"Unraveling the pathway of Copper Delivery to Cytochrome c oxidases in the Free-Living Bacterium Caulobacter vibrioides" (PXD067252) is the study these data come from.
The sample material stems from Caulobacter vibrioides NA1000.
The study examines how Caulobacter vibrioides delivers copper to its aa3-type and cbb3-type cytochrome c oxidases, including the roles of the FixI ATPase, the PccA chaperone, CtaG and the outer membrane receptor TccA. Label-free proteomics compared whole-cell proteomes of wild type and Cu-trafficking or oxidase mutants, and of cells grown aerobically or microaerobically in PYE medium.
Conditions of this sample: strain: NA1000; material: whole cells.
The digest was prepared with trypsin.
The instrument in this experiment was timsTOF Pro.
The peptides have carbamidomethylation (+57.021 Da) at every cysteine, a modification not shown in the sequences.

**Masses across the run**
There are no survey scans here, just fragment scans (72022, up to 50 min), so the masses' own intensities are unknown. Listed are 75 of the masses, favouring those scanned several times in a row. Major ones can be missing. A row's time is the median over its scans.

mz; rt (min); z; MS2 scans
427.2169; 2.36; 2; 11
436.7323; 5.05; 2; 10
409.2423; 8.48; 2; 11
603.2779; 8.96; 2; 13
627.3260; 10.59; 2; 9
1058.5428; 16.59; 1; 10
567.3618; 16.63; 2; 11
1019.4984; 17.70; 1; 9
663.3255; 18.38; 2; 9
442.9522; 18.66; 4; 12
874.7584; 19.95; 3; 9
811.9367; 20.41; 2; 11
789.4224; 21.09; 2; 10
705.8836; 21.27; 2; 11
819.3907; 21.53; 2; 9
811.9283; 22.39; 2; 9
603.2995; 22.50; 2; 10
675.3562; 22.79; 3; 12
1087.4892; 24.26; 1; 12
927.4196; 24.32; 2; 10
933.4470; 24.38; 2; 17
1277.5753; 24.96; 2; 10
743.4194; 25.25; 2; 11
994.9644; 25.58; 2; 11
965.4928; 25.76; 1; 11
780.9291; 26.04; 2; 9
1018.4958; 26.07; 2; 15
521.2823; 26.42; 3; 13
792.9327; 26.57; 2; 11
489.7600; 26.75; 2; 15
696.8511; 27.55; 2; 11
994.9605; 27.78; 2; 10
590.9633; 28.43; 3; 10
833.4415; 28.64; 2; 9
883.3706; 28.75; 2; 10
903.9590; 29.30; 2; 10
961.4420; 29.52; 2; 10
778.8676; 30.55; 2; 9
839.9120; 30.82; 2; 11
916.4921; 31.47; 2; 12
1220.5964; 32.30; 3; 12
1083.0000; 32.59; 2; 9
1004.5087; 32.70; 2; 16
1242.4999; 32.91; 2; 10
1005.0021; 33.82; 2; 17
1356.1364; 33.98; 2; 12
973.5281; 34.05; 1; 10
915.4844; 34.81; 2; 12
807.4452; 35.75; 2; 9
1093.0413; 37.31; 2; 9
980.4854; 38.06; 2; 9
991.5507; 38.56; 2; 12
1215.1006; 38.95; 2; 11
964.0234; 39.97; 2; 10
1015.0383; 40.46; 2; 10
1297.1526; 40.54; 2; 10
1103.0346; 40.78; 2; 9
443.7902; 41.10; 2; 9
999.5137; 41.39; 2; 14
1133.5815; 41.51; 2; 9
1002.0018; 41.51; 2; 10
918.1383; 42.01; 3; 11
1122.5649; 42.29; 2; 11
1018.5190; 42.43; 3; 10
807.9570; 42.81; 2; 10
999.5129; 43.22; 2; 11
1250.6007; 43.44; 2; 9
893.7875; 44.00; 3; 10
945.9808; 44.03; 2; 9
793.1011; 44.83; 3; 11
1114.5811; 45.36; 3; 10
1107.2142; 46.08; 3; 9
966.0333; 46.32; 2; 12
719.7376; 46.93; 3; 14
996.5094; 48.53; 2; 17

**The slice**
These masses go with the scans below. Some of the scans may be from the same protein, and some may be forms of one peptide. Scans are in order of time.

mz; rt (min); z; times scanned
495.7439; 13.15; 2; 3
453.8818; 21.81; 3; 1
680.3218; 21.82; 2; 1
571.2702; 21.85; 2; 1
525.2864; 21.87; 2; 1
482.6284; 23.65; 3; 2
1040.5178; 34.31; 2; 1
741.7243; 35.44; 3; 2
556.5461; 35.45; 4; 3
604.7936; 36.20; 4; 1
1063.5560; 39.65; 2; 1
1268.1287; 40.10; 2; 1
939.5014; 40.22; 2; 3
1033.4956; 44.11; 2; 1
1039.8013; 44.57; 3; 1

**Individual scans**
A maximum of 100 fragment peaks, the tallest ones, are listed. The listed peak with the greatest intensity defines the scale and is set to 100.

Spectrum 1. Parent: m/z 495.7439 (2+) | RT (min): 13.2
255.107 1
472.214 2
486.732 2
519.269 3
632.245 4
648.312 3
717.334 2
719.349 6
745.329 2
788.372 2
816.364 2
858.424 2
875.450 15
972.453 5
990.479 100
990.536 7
Rank 1: DRAECIAR
Confidence: almost certain
Lower-ranked matches: -
Ions assigned: 255.107 [b2-NH3], 472.214 [b4], 486.732 [precursor-H2O^2], 519.269 [y4], 632.245 [b5], 648.312 [y5], 717.334 [a6], 719.349 [y6], 745.329 [b6], 788.372 [a7], 816.364 [b7], 858.424 [y7-NH3], 875.450 [y7], 990.479 [precursor]

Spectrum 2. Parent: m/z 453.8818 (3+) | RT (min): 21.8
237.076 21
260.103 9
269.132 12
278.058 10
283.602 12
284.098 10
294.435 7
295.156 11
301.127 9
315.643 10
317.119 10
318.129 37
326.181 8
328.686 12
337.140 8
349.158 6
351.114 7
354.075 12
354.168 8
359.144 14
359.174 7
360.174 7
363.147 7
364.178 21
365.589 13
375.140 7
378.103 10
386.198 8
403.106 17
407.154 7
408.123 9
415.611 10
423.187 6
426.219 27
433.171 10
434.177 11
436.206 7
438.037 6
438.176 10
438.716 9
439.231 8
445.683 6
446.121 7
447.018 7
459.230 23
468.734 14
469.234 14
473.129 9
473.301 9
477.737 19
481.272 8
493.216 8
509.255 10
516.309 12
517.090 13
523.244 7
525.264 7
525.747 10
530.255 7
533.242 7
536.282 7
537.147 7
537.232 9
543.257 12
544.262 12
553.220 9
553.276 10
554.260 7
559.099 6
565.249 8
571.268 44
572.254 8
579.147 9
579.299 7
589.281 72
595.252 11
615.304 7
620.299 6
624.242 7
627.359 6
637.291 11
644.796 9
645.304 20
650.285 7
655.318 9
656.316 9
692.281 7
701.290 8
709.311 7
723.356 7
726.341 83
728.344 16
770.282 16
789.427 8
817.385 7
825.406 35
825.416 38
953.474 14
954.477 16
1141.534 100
Rank 1: AFGMQVHYHNR
Confidence: almost certain
Lower-ranked matches: -
Ions assigned: 359.174 [MQV internal], 426.219 [y3], 468.734 [y7-NH3^2], 469.234 [y7-NH3^2 iso1], 571.268 [y9^2], 572.254 [y4-NH3], 589.281 [y4], 644.796 [y10^2], 709.311 [y5-NH3], 726.341 [y5], 825.416 [y6], 953.474 [y7], 954.477 [y7 iso1], 1141.534 [y9]

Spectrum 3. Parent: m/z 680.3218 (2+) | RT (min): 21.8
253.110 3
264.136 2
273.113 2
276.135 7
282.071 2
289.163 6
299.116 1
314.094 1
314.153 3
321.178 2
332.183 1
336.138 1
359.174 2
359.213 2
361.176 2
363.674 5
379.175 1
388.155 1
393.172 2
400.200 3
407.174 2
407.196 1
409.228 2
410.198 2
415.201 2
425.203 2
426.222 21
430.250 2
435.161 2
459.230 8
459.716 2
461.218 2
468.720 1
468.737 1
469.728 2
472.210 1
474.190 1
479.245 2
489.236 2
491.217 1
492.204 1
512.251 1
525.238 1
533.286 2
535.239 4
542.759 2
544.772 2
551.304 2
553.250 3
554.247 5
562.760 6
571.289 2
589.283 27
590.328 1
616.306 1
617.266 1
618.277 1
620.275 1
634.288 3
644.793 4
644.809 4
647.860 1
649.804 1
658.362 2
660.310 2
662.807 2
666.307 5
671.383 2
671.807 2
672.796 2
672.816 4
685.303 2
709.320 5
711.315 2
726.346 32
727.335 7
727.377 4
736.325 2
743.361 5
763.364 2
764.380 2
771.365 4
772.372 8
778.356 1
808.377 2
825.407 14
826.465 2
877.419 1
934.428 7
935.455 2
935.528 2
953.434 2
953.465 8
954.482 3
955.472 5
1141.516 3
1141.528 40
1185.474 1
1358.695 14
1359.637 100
The same neutral mass as scan 2, in a different charge state and at about the same time. Recurring here: scan 2's y3, y4, y5, y6, y7, y9 and y10^2.
Rank 1: AFGMQVHYHNR
Confidence: almost certain
Lower-ranked matches: -
Ions assigned: 276.135 [b3], 289.163 [y2], 336.138 [FGM internal], 359.174 [MQV internal], 363.674 [y5^2], 400.200 [VHY internal], 407.174 [b4], 426.222 [y3], 468.720 [y7-NH3^2], 535.239 [b5], 542.759 [y8^2], 562.760 [y9-NH3^2], 589.283 [y4], 617.266 [b6-NH3], 644.809 [y10^2], 671.807 [precursor-NH3^2], 709.320 [y5-NH3], 726.346 [y5], 743.361 [a7], 771.365 [b7], 808.377 [y6-NH3], 825.407 [y6], 934.428 [b8], 953.465 [y7], 1141.528 [y9], 1359.637 [precursor]

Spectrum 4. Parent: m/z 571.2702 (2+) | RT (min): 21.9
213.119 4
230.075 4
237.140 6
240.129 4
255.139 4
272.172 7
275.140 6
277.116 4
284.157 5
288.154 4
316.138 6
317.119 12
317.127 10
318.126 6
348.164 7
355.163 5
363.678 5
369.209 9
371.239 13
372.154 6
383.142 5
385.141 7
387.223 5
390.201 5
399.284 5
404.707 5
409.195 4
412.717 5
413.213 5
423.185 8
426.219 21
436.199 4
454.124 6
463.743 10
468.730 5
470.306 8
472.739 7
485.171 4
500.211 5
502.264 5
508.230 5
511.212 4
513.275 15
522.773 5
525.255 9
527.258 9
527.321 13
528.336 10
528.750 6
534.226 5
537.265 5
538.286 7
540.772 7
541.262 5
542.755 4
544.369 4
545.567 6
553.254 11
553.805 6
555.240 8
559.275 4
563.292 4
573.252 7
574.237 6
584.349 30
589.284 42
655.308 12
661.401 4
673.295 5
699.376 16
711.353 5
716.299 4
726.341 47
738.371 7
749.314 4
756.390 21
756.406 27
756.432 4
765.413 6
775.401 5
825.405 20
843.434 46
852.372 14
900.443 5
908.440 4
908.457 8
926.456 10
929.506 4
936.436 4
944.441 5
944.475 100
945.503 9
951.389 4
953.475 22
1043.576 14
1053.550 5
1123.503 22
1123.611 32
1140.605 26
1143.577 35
Relative to scan 2, this peptide measures about 218.10 Da lighter. Recurring here: scan 2's y3, y4, y5, y6 and y7.
Rank 1: GMQVHYHNR
Confidence: almost certain
Lower-ranked matches: -
Ions assigned: 317.127 [b3], 355.163 [y5-NH3^2], 363.678 [y5^2], 409.195 [y3-NH3], 413.213 [y6^2], 426.219 [y3], 468.730 [y7-NH3^2], 525.255 [a5], 542.755 [y8^2], 553.254 [b5], 589.284 [y4], 726.341 [y5], 825.405 [y6], 936.436 [y7-NH3], 953.475 [y7]

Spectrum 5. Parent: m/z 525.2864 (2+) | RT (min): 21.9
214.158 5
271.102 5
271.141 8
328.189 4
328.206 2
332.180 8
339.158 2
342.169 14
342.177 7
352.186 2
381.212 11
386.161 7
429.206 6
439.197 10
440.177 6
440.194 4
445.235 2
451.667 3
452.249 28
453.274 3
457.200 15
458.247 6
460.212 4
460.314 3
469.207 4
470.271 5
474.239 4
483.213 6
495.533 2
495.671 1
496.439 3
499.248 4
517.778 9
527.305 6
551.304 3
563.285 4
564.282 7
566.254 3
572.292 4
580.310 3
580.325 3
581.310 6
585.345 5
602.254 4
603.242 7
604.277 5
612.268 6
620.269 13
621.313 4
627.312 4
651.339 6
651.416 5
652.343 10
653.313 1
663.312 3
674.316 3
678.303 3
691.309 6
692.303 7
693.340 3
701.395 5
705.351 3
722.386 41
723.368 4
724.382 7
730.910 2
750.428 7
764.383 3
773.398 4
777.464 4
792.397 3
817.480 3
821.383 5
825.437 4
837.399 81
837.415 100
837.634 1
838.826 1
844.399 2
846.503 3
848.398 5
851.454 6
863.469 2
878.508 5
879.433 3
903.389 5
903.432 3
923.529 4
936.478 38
Rank 1: IVDAAQAYAK
Confidence: almost certain
Lower-ranked matches: -
Ions assigned: 271.141 [AAQ internal], 328.189 [b3], 342.177 [AAQA internal], 381.212 [y3], 452.249 [y4], 563.285 [y5-NH3], 580.310 [y5], 651.339 [y6], 705.351 [y7-NH3], 722.386 [y7], 837.415 [y8], 936.478 [y9]

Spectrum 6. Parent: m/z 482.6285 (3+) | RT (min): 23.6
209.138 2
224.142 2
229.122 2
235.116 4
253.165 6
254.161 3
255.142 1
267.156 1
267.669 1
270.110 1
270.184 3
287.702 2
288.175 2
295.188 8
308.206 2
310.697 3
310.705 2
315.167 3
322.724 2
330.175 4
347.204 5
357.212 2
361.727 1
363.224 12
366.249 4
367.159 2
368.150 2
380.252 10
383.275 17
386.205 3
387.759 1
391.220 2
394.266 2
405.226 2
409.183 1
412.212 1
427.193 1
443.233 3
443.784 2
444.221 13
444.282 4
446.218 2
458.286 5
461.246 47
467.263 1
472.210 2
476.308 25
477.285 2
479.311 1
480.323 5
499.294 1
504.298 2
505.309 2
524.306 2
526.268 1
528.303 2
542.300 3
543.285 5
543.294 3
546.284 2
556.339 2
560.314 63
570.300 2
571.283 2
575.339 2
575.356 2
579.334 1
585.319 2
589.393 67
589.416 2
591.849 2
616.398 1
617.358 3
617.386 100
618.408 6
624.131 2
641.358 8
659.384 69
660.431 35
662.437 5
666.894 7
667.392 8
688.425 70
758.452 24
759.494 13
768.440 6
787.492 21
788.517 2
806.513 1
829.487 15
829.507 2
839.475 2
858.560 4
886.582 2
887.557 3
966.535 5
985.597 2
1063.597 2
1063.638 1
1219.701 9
Rank 1: LLRPHAVVVNTAR
Confidence: almost certain
Lower-ranked matches: -
Ions assigned: 235.116 [PH internal], 254.161 [RP internal], 315.167 [VNT internal], 330.175 [y3-NH3], 347.204 [y3], 366.249 [b3-NH3], 383.275 [b3], 386.205 [VNTA internal], 391.220 [RPH internal], 405.226 [PHAV internal], 443.233 [y4-H2O], 443.784 [b8^2], 444.221 [y4-NH3], 461.246 [y4], 480.323 [b4], 542.300 [y5-H2O], 543.285 [y5-NH3], 560.314 [y5], 589.393 [a5], 617.386 [b5], 659.384 [y6], 660.431 [a6], 666.894 [y12^2], 667.392 [y12^2 iso1], 688.425 [b6], 758.452 [y7], 759.494 [a7], 787.492 [b7], 829.487 [y8], 1063.597 [y10], 1219.701 [y11]

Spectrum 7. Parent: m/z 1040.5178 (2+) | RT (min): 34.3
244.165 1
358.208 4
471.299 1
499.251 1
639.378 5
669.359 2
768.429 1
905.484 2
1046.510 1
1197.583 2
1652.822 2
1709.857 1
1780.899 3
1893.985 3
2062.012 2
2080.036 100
Rank 1: GEIAGAGLDVYEHEPAINPK
Confidence: almost certain
Lower-ranked matches: -
Ions assigned: 244.165 [y2], 358.208 [y3], 471.299 [y4], 499.251 [b6], 639.378 [y6], 669.359 [b8], 768.429 [y7], 905.484 [y8], 1046.510 [b11], 1197.583 [y10], 1652.822 [y15], 1709.857 [y16], 1780.899 [y17], 1893.985 [y18], 2080.036 [precursor]

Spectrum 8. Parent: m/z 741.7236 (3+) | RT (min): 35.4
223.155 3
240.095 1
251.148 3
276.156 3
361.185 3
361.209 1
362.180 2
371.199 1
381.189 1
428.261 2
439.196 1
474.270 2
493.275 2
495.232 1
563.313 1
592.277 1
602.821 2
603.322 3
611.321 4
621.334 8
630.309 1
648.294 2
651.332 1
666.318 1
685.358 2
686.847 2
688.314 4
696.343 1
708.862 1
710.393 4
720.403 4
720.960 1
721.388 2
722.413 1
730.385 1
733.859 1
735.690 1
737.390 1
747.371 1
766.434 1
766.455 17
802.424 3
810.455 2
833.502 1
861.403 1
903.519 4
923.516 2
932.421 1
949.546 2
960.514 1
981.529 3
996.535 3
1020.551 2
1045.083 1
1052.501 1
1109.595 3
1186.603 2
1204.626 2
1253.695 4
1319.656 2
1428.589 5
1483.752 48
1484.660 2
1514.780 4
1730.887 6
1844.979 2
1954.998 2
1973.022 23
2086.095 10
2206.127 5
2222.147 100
Rank 1: HIELQVIADSHGNVVHLGER
Confidence: almost certain
Lower-ranked matches: -
Ions assigned: 223.155 [a2], 251.148 [b2], 361.185 [y3], 362.180 [b3-H2O], 474.270 [y4], 493.275 [b4], 602.821 [y11^2], 603.322 [b5-H2O], 611.321 [y5], 621.334 [b5], 651.332 [y12-H2O^2], 686.847 [y13-H2O^2], 710.393 [y6], 720.403 [b6], 833.502 [b7], 923.516 [y8], 960.514 [b18^2], 1186.603 [y11-H2O], 1204.626 [y11], 1319.656 [y12], 1730.887 [y16], 1844.979 [b17-H2O], 1954.998 [y18-H2O], 1973.022 [y18], 2086.095 [y19]

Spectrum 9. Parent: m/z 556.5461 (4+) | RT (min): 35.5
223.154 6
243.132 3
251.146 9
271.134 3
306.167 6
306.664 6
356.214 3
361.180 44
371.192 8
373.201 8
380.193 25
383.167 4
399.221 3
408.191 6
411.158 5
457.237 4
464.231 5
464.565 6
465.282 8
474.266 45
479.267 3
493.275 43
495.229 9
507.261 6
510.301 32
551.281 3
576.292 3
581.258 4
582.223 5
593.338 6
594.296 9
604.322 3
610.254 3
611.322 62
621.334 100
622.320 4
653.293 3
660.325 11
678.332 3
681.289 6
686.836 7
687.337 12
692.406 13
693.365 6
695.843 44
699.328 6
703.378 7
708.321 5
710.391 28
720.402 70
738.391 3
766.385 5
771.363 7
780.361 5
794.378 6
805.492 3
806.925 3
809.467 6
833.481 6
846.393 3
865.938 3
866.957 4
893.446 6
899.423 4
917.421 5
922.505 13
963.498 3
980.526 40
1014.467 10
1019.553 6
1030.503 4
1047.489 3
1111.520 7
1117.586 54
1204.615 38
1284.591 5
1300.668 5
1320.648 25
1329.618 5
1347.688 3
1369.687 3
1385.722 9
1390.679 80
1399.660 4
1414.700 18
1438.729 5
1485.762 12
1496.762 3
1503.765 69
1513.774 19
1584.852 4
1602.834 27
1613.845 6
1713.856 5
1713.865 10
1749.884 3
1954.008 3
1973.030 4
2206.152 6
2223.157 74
The same neutral mass as scan 8, in a different charge state and at about the same time. Shared peaks include scan 8's b5, b6, y3, y4, y5, y6, y11 and y18.
Rank 1: HIELQVIADSHGNVVHLGER
Confidence: almost certain
Lower-ranked matches: -
Ions assigned: 223.154 [a2], 243.132 [IE internal], 251.146 [b2], 306.167 [y5^2], 356.214 [IEL internal], 361.180 [y3], 371.192 [ELQ internal], 373.201 [y10^3], 380.193 [b3], 399.221 [VIAD internal], 411.158 [ADSH internal], 457.237 [y4-NH3], 464.231 [y13^3], 464.565 [y13^3 iso1], 465.282 [a4], 474.266 [y4], 493.275 [b4], 593.338 [a5], 594.296 [y5-NH3], 611.322 [y5], 621.334 [b5], 622.320 [b11^2], 660.325 [y12^2], 686.836 [y13-H2O^2], 687.337 [y13-NH3^2], 692.406 [a6], 693.365 [y6-NH3], 695.843 [y13^2], 703.378 [b6-NH3], 710.391 [y6], 720.402 [b6], 805.492 [a7], 806.925 [b15^2], 809.467 [y7], 833.481 [b7], 865.938 [y16^2], 963.498 [y9-NH3], 980.526 [y9], 1019.553 [b9], 1117.586 [y10], 1204.615 [y11], 1300.668 [b12], 1390.679 [y13], 1414.700 [b13], 1485.762 [y14-H2O], 1496.762 [b14-NH3], 1503.765 [y14], 1513.774 [b14], 1602.834 [y15], 1713.865 [y16-NH3], 1749.884 [b16], 1973.030 [y18], 2223.157 [precursor]

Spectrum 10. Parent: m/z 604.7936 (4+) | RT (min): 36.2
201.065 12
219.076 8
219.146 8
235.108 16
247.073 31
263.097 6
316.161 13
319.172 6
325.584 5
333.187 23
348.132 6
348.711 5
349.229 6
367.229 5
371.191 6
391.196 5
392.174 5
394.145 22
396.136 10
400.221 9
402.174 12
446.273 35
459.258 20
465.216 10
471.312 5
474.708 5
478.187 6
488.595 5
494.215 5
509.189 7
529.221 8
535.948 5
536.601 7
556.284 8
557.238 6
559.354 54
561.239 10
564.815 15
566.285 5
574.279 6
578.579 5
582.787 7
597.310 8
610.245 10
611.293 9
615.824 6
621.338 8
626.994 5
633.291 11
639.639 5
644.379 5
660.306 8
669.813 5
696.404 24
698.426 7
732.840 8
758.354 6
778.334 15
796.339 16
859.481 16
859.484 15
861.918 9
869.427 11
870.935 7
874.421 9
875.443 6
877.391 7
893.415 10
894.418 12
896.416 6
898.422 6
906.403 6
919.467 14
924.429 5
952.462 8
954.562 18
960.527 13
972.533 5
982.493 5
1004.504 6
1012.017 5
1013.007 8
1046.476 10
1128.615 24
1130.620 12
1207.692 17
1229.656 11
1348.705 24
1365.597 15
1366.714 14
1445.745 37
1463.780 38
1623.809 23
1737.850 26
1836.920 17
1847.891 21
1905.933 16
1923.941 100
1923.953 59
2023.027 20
Rank 1: MDFVSVNCPHTPATYHLLSAR
Confidence: almost certain
Lower-ranked matches: -
Ions assigned: 219.076 [a2], 247.073 [b2], 316.161 [y3-NH3], 333.187 [y3], 348.711 [y6^2], 371.191 [TPAT internal], 394.145 [b3], 400.221 [VSVN internal], 402.174 [TYH internal], 446.273 [y4], 488.595 [y13^3], 509.189 [NCPH internal], 559.354 [y5], 564.815 [y10^2], 696.404 [y6], 859.481 [y7], 869.427 [y15^2], 960.527 [y8], 1012.017 [y18^2], 1128.615 [y10], 1229.656 [y11], 1348.705 [y12-H2O], 1366.714 [y12], 1445.745 [y13-H2O], 1463.780 [y13], 1623.809 [y14], 1737.850 [y15], 1836.920 [y16], 1905.933 [y17-H2O], 1923.953 [y17], 2023.027 [y18]

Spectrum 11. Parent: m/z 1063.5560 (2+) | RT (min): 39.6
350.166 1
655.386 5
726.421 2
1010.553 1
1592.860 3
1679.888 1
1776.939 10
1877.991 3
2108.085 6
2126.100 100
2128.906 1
Rank 1: TFTPSPGVITDFHAPGGLGVR
Confidence: highly likely
Lower-ranked matches: -
Ions assigned: 350.166 [b3], 655.386 [y7], 726.421 [y8], 1010.553 [y10], 1592.860 [y16], 1679.888 [y17], 1776.939 [y18], 1877.991 [y19], 2126.100 [precursor]

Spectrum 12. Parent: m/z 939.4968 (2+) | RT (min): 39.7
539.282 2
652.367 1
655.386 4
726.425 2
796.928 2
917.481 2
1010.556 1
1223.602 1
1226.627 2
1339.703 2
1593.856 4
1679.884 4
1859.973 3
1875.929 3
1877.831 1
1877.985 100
Against scan 11, this peptide measures about 248.12 Da lighter. The peaks in common include that scan's y7, y8, y10 and y17.
Rank 1: TPSPGVITDFHAPGGLGVR
Confidence: highly likely
Lower-ranked matches: -
Ions assigned: 539.282 [b6], 652.367 [b7], 655.386 [y7], 726.425 [y8], 796.928 [y16^2], 1010.556 [y10], 1223.602 [b12], 1226.627 [y12], 1339.703 [y13], 1679.884 [y17], 1877.985 [precursor]

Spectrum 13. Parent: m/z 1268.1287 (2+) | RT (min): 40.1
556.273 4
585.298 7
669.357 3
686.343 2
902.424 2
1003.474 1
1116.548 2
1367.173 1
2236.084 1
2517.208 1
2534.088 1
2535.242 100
Rank 1: IADAGGAICINSIYLTDTTPSPER
Confidence: highly likely
Lower-ranked matches: -
Ions assigned: 556.273 [b7], 585.298 [y5], 669.357 [b8], 686.343 [y6], 902.424 [y8], 1003.474 [y9], 1116.548 [y10], 2236.084 [y21], 2535.242 [precursor]

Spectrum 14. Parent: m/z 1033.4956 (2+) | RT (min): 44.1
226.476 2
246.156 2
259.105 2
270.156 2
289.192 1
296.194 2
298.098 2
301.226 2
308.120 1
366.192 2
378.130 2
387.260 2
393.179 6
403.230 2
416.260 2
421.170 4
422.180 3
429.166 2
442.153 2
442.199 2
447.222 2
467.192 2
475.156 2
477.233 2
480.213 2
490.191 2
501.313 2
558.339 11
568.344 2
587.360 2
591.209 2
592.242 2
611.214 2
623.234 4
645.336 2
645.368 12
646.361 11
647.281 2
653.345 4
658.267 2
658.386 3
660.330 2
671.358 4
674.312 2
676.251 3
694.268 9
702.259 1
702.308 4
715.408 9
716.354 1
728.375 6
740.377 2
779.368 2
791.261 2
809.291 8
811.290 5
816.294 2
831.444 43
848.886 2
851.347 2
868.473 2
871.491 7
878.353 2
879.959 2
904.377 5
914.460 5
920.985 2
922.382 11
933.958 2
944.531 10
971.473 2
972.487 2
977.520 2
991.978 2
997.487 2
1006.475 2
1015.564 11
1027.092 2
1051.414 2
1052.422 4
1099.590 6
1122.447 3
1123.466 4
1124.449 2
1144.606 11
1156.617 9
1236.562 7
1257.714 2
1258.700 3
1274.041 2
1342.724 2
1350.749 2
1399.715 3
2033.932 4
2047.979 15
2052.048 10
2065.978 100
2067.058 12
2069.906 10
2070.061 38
Rank 1: AEGYSDADIEAIWSGNVLR
Confidence: almost certain
Lower-ranked matches: -
Ions assigned: 259.105 [SGN internal], 393.179 [a4], 421.170 [b4], 490.191 [b5-H2O], 501.313 [y4], 558.339 [y5], 623.234 [b6], 645.368 [y6], 676.251 [b7-H2O], 694.268 [b7], 809.291 [b8], 831.444 [y7], 904.377 [b9-H2O], 922.382 [b9], 944.531 [y8], 1015.564 [y9], 1051.414 [b10], 1122.447 [b11], 1144.606 [y10], 1257.714 [y11], 2065.978 [precursor]

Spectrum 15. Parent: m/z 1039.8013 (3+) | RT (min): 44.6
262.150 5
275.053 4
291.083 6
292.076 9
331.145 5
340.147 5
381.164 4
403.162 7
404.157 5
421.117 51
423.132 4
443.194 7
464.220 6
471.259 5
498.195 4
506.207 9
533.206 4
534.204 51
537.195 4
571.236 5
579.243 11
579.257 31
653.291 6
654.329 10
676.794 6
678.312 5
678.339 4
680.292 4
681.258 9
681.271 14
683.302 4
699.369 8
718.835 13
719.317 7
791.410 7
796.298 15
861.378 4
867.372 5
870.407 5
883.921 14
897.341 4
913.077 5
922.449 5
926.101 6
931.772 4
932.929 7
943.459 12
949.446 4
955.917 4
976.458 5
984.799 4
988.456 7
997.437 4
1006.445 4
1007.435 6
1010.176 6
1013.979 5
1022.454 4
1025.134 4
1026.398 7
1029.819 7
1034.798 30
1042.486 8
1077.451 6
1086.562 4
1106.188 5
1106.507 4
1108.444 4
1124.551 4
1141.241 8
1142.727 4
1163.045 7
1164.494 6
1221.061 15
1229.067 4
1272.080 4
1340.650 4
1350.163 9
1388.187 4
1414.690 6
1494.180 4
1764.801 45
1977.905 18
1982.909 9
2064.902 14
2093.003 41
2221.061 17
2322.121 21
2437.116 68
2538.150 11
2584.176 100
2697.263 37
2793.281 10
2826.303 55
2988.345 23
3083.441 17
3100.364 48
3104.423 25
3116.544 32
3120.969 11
Rank 1: MCELFDTELNVSDKPMTADELVDAMSR
Confidence: almost certain
Lower-ranked matches: -
Ions assigned: 262.150 [y2], 292.076 [b2], 403.162 [CEL internal], 421.117 [b3], 464.220 [y4], 506.207 [a4], 534.204 [b4], 579.257 [y5], 678.312 [y6], 681.271 [b5], 791.410 [y7], 796.298 [b6], 897.341 [b7], 932.929 [y17^2], 955.917 [b16^2], 997.437 [b17-H2O^2], 1006.445 [b17^2], 1026.398 [b8], 1106.507 [y10], 1340.650 [y24-NH3^2], 2064.902 [b18-H2O], 2221.061 [y20], 2322.121 [y21], 2437.116 [y22], 2584.176 [y23], 2697.263 [y24], 2826.303 [y25]

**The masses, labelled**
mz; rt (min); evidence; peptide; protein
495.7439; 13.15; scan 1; DRAECIAR; Biotin carboxylase (A0A0H3CAS3)
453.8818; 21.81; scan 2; AFGMQVHYHNR; Gluconate 2-dehydrogenase/glyoxylate reductase/hydroxypyruvate reductase (A0A0H3CE75)
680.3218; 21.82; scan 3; AFGMQVHYHNR; Gluconate 2-dehydrogenase/glyoxylate reductase/hydroxypyruvate reductase (A0A0H3CE75)
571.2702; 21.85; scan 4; GMQVHYHNR; Gluconate 2-dehydrogenase/glyoxylate reductase/hydroxypyruvate reductase (A0A0H3CE75)
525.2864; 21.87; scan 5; IVDAAQAYAK; Microsomal dipeptidase (A0A0H3CAT8)
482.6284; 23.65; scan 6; LLRPHAVVVNTAR; Gluconate 2-dehydrogenase/glyoxylate reductase/hydroxypyruvate reductase (A0A0H3CE75)
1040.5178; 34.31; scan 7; GEIAGAGLDVYEHEPAINPK; Gluconate 2-dehydrogenase/glyoxylate reductase/hydroxypyruvate reductase (A0A0H3CE75)
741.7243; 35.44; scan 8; HIELQVIADSHGNVVHLGER; Biotin carboxylase (A0A0H3CAS3)
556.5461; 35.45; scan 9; HIELQVIADSHGNVVHLGER; Biotin carboxylase (A0A0H3CAS3)
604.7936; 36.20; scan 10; MDFVSVNCPHTPATYHLLSAR; Gluconate 2-dehydrogenase/glyoxylate reductase/hydroxypyruvate reductase (A0A0H3CE75)
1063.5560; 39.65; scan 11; TFTPSPGVITDFHAPGGLGVR; Biotin carboxylase (A0A0H3CAS3)
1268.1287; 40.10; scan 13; IADAGGAICINSIYLTDTTPSPER; Microsomal dipeptidase (A0A0H3CAT8)
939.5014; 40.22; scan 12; TPSPGVITDFHAPGGLGVR; Biotin carboxylase (A0A0H3CAS3)
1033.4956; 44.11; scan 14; AEGYSDADIEAIWSGNVLR; Microsomal dipeptidase (A0A0H3CAT8)
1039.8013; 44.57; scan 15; MCELFDTELNVSDKPMTADELVDAMSR; Gluconate 2-dehydrogenase/glyoxylate reductase/hydroxypyruvate reductase (A0A0H3CE75)

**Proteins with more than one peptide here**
- Scans 1, 8, 9, 11 and 12: 4 peptides of Biotin carboxylase (CCNA_01961, A0A0H3CAS3). These scans cover residues 208-227, 345-365 and 393-400 of its 448 residues.
- Scans 2, 3, 4, 6, 7, 10 and 15: 6 peptides of Gluconate 2-dehydrogenase/glyoxylate reductase/hydroxypyruvate reductase (CCNA_03838, A0A0H3CE75). These scans cover residues 22-48, 171-181, 207-227, 231-243 and 259-278 of its 328 residues.
- Scans 5, 13 and 14: 3 peptides of Microsomal dipeptidase (CCNA_02832, A0A0H3CAT8). These scans cover residues 276-299 and 390-418 of its 422 residues.